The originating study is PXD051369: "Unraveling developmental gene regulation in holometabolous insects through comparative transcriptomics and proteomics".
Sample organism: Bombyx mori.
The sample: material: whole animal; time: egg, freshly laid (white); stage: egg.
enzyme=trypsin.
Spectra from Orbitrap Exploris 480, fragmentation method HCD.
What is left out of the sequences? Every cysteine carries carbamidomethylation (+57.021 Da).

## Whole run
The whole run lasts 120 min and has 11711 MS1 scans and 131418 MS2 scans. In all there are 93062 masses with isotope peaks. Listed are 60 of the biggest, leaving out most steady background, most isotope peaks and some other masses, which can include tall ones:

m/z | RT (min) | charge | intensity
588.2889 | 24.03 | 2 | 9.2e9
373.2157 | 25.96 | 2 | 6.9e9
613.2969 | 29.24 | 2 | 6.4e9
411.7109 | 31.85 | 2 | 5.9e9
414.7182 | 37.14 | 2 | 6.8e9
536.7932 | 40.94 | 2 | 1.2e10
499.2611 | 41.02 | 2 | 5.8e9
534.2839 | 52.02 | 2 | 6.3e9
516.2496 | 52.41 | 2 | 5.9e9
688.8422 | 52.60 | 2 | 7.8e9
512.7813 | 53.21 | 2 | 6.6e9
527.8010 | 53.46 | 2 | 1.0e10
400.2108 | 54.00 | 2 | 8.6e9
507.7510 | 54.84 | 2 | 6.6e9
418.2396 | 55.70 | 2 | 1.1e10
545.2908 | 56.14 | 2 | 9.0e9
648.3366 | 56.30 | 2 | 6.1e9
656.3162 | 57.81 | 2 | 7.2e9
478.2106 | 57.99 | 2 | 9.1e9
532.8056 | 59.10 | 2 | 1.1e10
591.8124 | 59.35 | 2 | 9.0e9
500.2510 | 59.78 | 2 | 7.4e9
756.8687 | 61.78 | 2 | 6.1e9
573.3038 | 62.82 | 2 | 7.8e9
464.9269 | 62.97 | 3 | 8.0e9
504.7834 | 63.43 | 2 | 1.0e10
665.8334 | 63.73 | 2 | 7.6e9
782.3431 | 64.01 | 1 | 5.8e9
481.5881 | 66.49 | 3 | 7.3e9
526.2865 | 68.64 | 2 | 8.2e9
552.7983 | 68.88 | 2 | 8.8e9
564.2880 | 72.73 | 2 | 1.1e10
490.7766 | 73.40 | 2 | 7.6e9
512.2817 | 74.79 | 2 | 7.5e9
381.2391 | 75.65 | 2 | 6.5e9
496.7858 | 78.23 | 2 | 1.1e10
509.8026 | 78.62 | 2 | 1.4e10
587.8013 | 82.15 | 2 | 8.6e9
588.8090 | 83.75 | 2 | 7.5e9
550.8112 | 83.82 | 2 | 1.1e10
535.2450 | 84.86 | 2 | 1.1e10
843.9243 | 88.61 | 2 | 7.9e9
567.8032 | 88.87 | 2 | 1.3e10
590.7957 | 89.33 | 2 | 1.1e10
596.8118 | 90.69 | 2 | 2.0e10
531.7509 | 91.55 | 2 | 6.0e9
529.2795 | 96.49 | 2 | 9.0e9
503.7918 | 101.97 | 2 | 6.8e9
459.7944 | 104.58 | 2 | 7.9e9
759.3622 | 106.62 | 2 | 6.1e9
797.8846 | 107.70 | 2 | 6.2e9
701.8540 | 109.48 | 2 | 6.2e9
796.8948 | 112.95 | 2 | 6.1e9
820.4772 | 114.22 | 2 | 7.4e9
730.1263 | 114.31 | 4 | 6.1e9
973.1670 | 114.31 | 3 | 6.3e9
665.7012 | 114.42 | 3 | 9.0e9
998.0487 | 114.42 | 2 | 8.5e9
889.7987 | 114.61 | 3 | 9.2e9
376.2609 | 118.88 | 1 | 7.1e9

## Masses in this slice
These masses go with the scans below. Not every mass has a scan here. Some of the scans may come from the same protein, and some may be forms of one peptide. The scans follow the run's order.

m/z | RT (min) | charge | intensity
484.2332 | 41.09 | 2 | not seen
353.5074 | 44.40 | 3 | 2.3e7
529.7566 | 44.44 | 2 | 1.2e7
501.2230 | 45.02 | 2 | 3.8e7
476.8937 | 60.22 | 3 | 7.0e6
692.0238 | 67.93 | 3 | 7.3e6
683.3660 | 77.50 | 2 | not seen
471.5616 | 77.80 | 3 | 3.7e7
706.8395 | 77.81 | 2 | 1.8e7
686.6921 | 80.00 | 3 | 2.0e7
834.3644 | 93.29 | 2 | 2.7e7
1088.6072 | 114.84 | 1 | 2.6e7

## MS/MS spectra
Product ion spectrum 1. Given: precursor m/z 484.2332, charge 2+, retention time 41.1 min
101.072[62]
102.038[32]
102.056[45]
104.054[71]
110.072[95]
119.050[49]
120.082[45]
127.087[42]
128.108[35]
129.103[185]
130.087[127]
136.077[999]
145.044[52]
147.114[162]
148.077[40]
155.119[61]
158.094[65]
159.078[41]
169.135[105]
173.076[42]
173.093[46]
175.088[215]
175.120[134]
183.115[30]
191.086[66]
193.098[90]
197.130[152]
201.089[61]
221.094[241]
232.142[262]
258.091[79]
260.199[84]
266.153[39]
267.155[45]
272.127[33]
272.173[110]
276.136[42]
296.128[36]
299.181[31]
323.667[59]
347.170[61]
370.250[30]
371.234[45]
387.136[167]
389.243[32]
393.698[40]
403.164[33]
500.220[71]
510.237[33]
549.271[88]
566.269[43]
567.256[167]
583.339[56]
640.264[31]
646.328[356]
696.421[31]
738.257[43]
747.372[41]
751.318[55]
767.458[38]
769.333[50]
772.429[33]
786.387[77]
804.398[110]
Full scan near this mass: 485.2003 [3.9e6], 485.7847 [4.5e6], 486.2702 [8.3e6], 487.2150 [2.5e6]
First choice: YGTPCELK (prob. 0.99)
From: 1,4-alpha-glucan branching enzyme (A0A8R2GAR6)
Fragment annotation: 147.11: y1, 260.20: y2, 389.24: y3, 549.27: y4, 646.33: y5, 323.67: y5^2, 747.37: y6, 804.40: y7, 221.09: b2, 129.10: y1-H2O, 130.09: y1-NH3, 371.23: y3-H2O, 786.39: y7-H2O, 393.70: y7-H2O^2, 193.10: a2, 159.08: int GT, 258.09: int PC, 387.14: int PCE, 500.22: int PCEL, 102.06: Imm-E, 136.08: Imm-Y

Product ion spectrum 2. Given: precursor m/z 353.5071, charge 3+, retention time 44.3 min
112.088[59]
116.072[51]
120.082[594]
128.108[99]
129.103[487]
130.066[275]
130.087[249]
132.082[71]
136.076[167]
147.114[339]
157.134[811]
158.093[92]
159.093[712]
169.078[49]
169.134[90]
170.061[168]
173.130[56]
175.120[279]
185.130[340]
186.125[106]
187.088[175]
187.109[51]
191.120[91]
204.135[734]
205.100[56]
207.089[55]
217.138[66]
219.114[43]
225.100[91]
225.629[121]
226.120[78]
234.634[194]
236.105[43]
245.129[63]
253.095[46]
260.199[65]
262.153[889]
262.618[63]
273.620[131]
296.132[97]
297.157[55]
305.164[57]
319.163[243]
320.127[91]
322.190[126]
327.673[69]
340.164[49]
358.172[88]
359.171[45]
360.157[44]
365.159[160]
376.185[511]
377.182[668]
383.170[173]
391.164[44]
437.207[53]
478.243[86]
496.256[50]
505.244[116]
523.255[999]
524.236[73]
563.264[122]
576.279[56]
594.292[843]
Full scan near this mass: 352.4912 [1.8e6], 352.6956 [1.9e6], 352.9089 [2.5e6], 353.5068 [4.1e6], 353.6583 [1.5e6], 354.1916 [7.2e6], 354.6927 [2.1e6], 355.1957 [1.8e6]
First choice: GTHSLWDSR (prob. 0.99)
From: 1,4-alpha-glucan branching enzyme (A0A8R2GAR6)
Fragment annotation: 175.12: y1, 262.15: y2, 377.18: y3, 563.26: y4, 383.17: b4, 496.26: b5, 158.09: y1-NH3, 245.13: y2-NH3, 359.17: y3-H2O, 360.16: y3-NH3, 273.62: y4-NH3^2, 365.16: b4-H2O, 478.24: b5-H2O, 112.09: Imm-R-NH3, 159.09: Imm-W
Another precursor seems to contribute: LAFGDGK (2+), giving 147.11: y1, 185.13: b2, 204.14: y2, 319.16: y3, 376.19: y4, 523.26: y5, 594.29: y6

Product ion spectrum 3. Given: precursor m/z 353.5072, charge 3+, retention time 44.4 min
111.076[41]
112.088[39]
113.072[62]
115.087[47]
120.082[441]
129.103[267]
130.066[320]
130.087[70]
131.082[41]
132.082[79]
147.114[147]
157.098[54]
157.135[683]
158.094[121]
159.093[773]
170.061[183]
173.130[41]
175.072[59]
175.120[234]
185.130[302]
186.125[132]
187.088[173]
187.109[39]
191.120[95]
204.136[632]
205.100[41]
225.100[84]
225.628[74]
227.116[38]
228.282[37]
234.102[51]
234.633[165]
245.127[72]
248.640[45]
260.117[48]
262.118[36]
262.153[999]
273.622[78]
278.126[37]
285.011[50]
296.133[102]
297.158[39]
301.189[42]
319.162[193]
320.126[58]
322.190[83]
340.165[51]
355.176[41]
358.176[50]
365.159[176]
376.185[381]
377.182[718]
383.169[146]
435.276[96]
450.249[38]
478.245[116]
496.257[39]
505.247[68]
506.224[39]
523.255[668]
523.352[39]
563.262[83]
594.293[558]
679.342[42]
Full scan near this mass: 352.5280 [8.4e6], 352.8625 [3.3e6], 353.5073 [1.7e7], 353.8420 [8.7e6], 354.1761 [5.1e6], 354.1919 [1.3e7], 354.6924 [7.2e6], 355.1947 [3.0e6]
The same precursor as scan 2 and at about the same time. The peaks in common include scan 2's b4, b5, y1, y2, y3 and y4.
First choice: GTHSLWDSR (prob. 0.99)
From: 1,4-alpha-glucan branching enzyme (A0A8R2GAR6)
Fragment annotation: 175.12: y1, 262.15: y2, 377.18: y3, 563.26: y4, 296.13: b3, 383.17: b4, 496.26: b5, 158.09: y1-NH3, 245.13: y2-NH3, 273.62: y4-NH3^2, 278.13: b3-H2O, 365.16: b4-H2O, 478.25: b5-H2O, 131.08: a2, 355.18: a4, 112.09: Imm-R-NH3, 159.09: Imm-W
Another precursor seems to contribute: LAFGDGK (2+), giving 147.11: y1, 185.13: b2, 204.14: y2, 319.16: y3, 376.19: y4, 523.26: y5, 594.29: y6

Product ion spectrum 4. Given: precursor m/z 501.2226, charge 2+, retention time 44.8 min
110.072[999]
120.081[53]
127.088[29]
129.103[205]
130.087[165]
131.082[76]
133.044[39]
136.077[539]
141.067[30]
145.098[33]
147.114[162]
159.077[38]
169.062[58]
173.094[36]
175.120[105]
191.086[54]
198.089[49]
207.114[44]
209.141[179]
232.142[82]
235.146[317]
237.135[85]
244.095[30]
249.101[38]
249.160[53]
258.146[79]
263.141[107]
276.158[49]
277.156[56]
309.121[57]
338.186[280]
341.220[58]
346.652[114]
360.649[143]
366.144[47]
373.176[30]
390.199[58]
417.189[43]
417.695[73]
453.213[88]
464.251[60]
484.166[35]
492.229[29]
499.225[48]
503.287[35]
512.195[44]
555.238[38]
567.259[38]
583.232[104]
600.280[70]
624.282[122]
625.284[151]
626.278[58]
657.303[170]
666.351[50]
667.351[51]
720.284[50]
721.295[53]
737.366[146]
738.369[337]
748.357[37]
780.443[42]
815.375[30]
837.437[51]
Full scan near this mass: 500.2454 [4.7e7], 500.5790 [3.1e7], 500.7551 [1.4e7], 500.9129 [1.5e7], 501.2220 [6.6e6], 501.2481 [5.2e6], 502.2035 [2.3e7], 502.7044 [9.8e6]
First choice: EGGTGFDYR (prob. 0.99)
From: 1,4-alpha-glucan branching enzyme (A0A8R2GAR6)
Fragment annotation: 175.12: y1, 338.19: y2, 453.21: y3, 600.28: y4, 657.30: y5, 815.38: y7, 244.10: b3, 169.06: b2-H2O, 159.08: a2, 120.08: Imm-F, 136.08: Imm-Y
Another precursor seems to contribute: HVDCAHIYLNEK (3+), giving 147.11: y1, 237.14: b2, 276.16: y2, 390.20: y3, 503.29: y4, 512.20: b4, 583.23: b5, 666.35: y5

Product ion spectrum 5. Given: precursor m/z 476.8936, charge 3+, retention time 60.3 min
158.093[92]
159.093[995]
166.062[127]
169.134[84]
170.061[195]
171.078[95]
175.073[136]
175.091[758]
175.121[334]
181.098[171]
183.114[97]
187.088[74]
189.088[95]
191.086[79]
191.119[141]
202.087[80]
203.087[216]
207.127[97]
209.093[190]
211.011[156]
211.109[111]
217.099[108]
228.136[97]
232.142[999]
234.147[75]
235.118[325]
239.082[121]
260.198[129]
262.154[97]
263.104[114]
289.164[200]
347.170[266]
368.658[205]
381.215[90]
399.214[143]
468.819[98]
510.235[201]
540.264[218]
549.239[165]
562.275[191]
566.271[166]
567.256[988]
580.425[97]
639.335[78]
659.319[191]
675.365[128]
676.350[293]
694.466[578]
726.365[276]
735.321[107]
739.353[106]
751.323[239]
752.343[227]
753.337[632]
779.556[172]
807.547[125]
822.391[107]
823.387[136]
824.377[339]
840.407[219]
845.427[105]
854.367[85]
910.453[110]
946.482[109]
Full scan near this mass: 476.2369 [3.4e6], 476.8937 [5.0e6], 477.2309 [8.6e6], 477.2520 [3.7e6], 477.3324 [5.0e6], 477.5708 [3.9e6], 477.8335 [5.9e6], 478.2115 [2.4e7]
First choice: FDGVTSM[Oxidation]LYHSR (prob. 0.90)
From: 1,4-alpha-glucan branching enzyme (A0A8R2GAR6)
Fragment annotation: 175.12: y1, 262.15: y2, 399.21: y3, 562.28: y4, 675.37: y5, 822.39: y6, 263.10: b2, 158.09: y1-NH3, 946.48: y8-CH4SO
Another precursor seems to contribute: INSVMFSR (2+), giving 228.14: b2, 540.26: y4, 639.34: y5, 726.37: y6, 840.41: y7

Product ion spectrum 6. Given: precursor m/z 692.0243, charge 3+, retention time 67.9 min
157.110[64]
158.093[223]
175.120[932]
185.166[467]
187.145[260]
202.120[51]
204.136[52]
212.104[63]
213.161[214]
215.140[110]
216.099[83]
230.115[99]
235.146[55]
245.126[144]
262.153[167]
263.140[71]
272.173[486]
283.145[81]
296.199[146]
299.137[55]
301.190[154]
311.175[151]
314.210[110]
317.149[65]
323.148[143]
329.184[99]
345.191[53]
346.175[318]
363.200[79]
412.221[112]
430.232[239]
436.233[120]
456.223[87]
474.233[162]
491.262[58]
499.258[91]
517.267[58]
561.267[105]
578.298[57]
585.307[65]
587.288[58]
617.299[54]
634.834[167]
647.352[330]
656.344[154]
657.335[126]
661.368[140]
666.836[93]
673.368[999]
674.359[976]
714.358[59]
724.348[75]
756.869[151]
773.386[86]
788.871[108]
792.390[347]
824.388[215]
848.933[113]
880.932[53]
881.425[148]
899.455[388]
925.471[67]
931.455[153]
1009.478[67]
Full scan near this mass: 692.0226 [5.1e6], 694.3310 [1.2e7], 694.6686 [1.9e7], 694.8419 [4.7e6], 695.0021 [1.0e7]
First choice: VITIAEDVSGM[Oxidation]PASCRPVR (prob. 0.90)
From: 1,4-alpha-glucan branching enzyme (A0A8R2GAR6)
Fragment annotation: 175.12: y1, 617.30: y11^2, 666.84: y12^2, 724.35: y13^2, 788.87: y14^2, 824.39: y15^2, 880.93: y16^2, 931.46: y17^2, 213.16: b2, 314.21: b3, 157.11: y1-H2O, 158.09: y1-NH3, 925.47: y8-NH3, 634.83: y12-CH4SO^2, 756.87: y14-CH4SO^2, 792.39: y15-CH4SO^2, 848.93: y16-CH4SO^2, 899.46: y17-CH4SO^2, 296.20: b3-H2O, 185.17: a2

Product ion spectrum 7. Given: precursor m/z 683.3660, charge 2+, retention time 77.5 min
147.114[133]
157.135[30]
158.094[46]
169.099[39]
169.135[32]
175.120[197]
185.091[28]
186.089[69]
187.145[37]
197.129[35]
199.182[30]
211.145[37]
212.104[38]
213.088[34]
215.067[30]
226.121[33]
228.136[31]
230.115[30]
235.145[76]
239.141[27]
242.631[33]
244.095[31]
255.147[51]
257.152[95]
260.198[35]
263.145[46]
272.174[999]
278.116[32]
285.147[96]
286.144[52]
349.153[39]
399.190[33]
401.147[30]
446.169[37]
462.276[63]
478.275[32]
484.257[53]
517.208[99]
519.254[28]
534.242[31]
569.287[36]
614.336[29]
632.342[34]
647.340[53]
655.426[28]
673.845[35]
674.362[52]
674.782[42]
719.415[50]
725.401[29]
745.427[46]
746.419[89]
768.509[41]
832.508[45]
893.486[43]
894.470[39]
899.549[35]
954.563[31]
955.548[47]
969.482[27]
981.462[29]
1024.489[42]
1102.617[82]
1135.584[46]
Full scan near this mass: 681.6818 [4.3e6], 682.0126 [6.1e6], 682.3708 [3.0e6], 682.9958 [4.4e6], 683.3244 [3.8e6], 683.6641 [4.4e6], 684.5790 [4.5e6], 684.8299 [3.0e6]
First choice: QGYNAIQIM[Oxidation]AIK (prob. 0.99)
From: 1,4-alpha-glucan branching enzyme (A0A8R2GAR6)
Fragment annotation: 147.11: y1, 260.20: y2, 478.28: y4, 719.42: y6, 832.51: y7, 186.09: b2, 349.15: b3, 534.24: b5, 768.51: y7-CH4SO, 446.17: b4-NH3, 517.21: b5-NH3, 158.09: a2, 674.36: p-H2O^2

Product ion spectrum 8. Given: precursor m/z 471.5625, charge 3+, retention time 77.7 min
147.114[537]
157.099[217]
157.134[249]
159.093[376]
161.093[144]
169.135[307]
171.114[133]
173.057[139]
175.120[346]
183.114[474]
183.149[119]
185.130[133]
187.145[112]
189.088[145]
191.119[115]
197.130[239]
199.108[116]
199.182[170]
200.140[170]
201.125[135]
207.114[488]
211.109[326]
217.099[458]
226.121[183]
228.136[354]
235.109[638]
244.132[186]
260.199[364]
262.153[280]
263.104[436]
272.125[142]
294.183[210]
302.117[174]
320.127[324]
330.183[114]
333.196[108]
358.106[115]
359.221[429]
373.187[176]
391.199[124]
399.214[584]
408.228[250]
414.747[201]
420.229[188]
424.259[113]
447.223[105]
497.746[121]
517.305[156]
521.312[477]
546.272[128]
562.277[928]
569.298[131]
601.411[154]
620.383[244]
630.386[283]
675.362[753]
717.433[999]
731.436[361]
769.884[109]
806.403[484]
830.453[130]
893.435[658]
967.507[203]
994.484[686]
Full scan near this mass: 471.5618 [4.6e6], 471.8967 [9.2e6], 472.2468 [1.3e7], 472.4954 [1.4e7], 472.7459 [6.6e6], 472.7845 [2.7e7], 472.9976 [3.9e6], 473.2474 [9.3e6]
Against scan 5, the neutral mass is about 15.99 Da lighter. Recurring here: scan 5's b2, y1, y2, y3, y4 and y5. Moved by the same mass: scan 5's y6 to 806.40.
First choice: FDGVTSMLYHSR (prob. 0.99)
From: 1,4-alpha-glucan branching enzyme (A0A8R2GAR6)
Fragment annotation: 175.12: y1, 262.15: y2, 399.21: y3, 562.28: y4, 675.36: y5, 806.40: y6, 893.44: y7, 447.22: y7^2, 994.48: y8, 497.75: y8^2, 263.10: b2, 320.13: b3, 302.12: b3-H2O, 235.11: a2, 272.13: int DGV

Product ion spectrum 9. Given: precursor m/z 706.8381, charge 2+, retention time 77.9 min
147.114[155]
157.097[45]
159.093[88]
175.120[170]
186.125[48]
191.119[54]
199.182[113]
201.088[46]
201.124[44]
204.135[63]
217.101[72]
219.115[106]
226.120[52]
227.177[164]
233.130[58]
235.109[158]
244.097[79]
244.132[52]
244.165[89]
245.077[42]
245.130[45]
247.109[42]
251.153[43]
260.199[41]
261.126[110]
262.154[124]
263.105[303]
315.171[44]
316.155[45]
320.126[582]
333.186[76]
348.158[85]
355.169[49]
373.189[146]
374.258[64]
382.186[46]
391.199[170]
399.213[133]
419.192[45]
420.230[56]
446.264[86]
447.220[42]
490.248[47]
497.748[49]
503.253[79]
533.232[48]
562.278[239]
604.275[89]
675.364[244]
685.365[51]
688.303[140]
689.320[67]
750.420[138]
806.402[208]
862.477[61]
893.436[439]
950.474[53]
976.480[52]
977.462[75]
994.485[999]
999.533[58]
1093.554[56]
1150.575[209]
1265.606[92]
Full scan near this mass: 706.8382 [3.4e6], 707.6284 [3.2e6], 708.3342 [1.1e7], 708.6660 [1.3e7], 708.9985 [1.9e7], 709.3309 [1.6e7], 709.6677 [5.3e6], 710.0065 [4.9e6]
The same neutral mass as scan 8, at another charge and at about the same time. Recurring here: that scan's y3, y4, y5, y6, y7, y7^2, y8 and y8^2.
First choice: FDGVTSMLYHSR (prob. 0.99)
From: 1,4-alpha-glucan branching enzyme (A0A8R2GAR6)
Fragment annotation: 175.12: y1, 262.15: y2, 399.21: y3, 562.28: y4, 675.36: y5, 806.40: y6, 893.44: y7, 447.22: y7^2, 994.49: y8, 497.75: y8^2, 1093.55: y9, 1150.58: y10, 1265.61: y11, 263.11: b2, 320.13: b3, 419.19: b4, 382.19: y3-NH3, 976.48: y8-H2O, 977.46: y8-NH3, 235.11: a2, 391.20: a4, 157.10: int GV, 201.12: int VT

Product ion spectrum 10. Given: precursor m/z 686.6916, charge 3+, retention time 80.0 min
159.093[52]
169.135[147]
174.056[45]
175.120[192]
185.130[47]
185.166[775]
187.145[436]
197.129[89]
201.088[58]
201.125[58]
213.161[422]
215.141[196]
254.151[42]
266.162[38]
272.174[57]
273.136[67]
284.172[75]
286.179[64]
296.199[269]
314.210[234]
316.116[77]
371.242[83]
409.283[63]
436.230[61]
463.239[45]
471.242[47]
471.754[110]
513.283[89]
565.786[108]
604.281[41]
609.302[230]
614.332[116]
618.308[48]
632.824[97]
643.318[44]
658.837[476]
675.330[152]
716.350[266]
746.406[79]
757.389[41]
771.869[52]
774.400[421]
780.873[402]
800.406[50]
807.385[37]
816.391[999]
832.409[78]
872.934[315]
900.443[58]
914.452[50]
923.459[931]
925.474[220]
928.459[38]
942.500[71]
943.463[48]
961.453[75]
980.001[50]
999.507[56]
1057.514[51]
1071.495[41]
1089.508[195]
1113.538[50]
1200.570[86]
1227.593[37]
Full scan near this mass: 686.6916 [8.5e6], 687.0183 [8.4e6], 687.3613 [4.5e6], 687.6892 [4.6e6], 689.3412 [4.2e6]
Compared with scan 6, the neutral mass is about 16.00 Da lighter. Recurring here: that scan's b2, b3 and y1. Shifted by that mass, divided by the ion's charge: scan 6's y11^2 to 609.30, y12^2 to 658.84, y13^2 to 716.35, y14^2 to 780.87, y15^2 to 816.39.
First choice: VITIAEDVSGMPASCRPVR (prob. 0.99)
From: 1,4-alpha-glucan branching enzyme (A0A8R2GAR6)
Fragment annotation: 175.12: y1, 371.24: y3, 942.50: y8, 471.75: y8^2, 565.79: y10^2, 609.30: y11^2, 658.84: y12^2, 716.35: y13^2, 780.87: y14^2, 816.39: y15^2, 872.93: y16^2, 923.46: y17^2, 980.00: y18^2, 213.16: b2, 314.21: b3, 757.39: y6-NH3, 925.47: y8-NH3, 463.24: y8-NH3^2, 1113.54: y10-NH3, 1200.57: y11-NH3, 771.87: y14-H2O^2, 807.39: y15-H2O^2, 914.45: y17-H2O^2, 296.20: b3-H2O, 409.28: b4-H2O, 185.17: a2, 169.14: int PV-CO, 185.13: int IA, 187.15: int IT-CO, 197.13: int PV, 201.09: int AE, 215.14: int IT, 286.18: int TIA, 316.12: int AED

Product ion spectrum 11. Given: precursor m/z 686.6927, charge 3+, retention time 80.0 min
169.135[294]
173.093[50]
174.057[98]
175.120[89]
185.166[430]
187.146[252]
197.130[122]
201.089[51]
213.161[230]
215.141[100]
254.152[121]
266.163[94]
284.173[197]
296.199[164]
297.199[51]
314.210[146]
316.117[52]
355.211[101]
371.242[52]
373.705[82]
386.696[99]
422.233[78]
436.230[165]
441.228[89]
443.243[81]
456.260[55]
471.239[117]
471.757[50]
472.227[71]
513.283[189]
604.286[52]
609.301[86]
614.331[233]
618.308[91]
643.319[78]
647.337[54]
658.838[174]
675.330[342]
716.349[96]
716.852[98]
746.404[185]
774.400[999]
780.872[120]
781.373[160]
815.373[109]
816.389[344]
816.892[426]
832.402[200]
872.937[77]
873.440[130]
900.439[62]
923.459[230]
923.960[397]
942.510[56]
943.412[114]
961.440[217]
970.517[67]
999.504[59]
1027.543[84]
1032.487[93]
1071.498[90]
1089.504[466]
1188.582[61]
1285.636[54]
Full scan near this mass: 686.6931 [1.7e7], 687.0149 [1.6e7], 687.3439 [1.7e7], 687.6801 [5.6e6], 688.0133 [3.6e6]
The same precursor as scan 10 and at about the same time. The peaks in common include scan 10's y8^2, y11^2, y12^2, y13^2, y14^2, y15^2, y16^2 and y17^2.
First choice: VITIAEDVSGMPASCRPVR (prob. 0.99)
From: 1,4-alpha-glucan branching enzyme (A0A8R2GAR6)
Fragment annotation: 175.12: y1, 371.24: y3, 774.40: y6, 942.51: y8, 471.76: y8^2, 609.30: y11^2, 658.84: y12^2, 716.35: y13^2, 780.87: y14^2, 816.39: y15^2, 872.94: y16^2, 923.46: y17^2, 213.16: b2, 314.21: b3, 296.20: b3-H2O, 185.17: a2, 316.12: int AED, 716.85: y13^2+i, 781.37: y14^2+i, 816.89: y15^2+i, 873.44: y16^2+i, 923.96: y17^2+i

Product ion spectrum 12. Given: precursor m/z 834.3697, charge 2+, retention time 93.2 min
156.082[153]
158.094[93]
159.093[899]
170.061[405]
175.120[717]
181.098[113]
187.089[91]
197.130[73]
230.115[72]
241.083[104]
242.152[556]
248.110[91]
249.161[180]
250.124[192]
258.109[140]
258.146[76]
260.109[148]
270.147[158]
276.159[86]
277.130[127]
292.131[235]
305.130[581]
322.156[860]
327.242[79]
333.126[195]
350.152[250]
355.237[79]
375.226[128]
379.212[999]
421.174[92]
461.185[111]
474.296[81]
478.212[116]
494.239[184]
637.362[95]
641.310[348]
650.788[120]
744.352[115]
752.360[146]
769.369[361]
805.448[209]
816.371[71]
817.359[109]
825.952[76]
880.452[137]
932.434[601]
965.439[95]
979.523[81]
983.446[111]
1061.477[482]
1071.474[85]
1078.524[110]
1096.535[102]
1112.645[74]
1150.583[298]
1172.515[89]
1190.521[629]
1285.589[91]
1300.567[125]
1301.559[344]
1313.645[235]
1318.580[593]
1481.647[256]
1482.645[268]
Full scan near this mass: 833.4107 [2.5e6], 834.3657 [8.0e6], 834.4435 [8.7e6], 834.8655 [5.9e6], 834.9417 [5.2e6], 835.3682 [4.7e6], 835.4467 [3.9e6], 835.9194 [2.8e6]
First choice: WYQEEYQFDGFR (prob. 0.90)
From: 1,4-alpha-glucan branching enzyme (A0A8R2GAR6)
Fragment annotation: 175.12: y1, 379.21: y3, 494.24: y4, 641.31: y5, 769.37: y6, 932.43: y7, 1061.48: y8, 1190.52: y9, 1318.58: y10, 1481.65: y11, 350.15: b2, 478.21: b3, 158.09: y1-NH3, 1172.52: y9-H2O, 1300.57: y10-H2O, 1301.56: y10-NH3, 650.79: y10-H2O^2, 461.19: b3-NH3, 322.16: a2, 230.12: int QE-CO, 258.11: int QE, 292.13: int YQ, 421.17: int YQE, 159.09: Imm-W, 1482.65: y11+i
Another precursor seems to contribute: AGILYGNVQDYVVEK (2+), giving 242.15: b3, 276.16: y2, 355.24: b4, 375.23: y3, 474.30: y4, 637.36: y5, 880.45: y7, 979.52: y8, 1150.58: y10, 1313.65: y11

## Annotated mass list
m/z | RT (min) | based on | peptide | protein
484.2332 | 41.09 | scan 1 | YGTPCELK | 1,4-alpha-glucan branching enzyme (A0A8R2GAR6)
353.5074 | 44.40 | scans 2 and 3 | GTHSLWDSR | 1,4-alpha-glucan branching enzyme (A0A8R2GAR6)
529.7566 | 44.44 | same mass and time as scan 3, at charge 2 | GTHSLWDSR | 1,4-alpha-glucan branching enzyme (A0A8R2GAR6)
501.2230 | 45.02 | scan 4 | EGGTGFDYR | 1,4-alpha-glucan branching enzyme (A0A8R2GAR6)
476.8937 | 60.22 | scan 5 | FDGVTSM[Oxidation]LYHSR | 1,4-alpha-glucan branching enzyme (A0A8R2GAR6)
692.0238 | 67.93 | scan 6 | VITIAEDVSGM[Oxidation]PASCRPVR | 1,4-alpha-glucan branching enzyme (A0A8R2GAR6)
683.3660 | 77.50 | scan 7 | QGYNAIQIM[Oxidation]AIK | 1,4-alpha-glucan branching enzyme (A0A8R2GAR6)
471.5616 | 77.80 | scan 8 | FDGVTSMLYHSR | 1,4-alpha-glucan branching enzyme (A0A8R2GAR6)
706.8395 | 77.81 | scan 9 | FDGVTSMLYHSR | 1,4-alpha-glucan branching enzyme (A0A8R2GAR6)
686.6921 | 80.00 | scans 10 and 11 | VITIAEDVSGMPASCRPVR | 1,4-alpha-glucan branching enzyme (A0A8R2GAR6)
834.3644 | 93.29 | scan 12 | WYQEEYQFDGFR | 1,4-alpha-glucan branching enzyme (A0A8R2GAR6)
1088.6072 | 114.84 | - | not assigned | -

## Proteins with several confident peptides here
- Scans 1, 2, 3, 4, 5, 6, 7, 8, 9, 10, 11 and 12: 7 peptides of 1,4-alpha-glucan branching enzyme (A0A8R2GAR6). These scans cover residues 215-226, 248-255, 302-310, 329-352 and 392-419 of its 684 residues.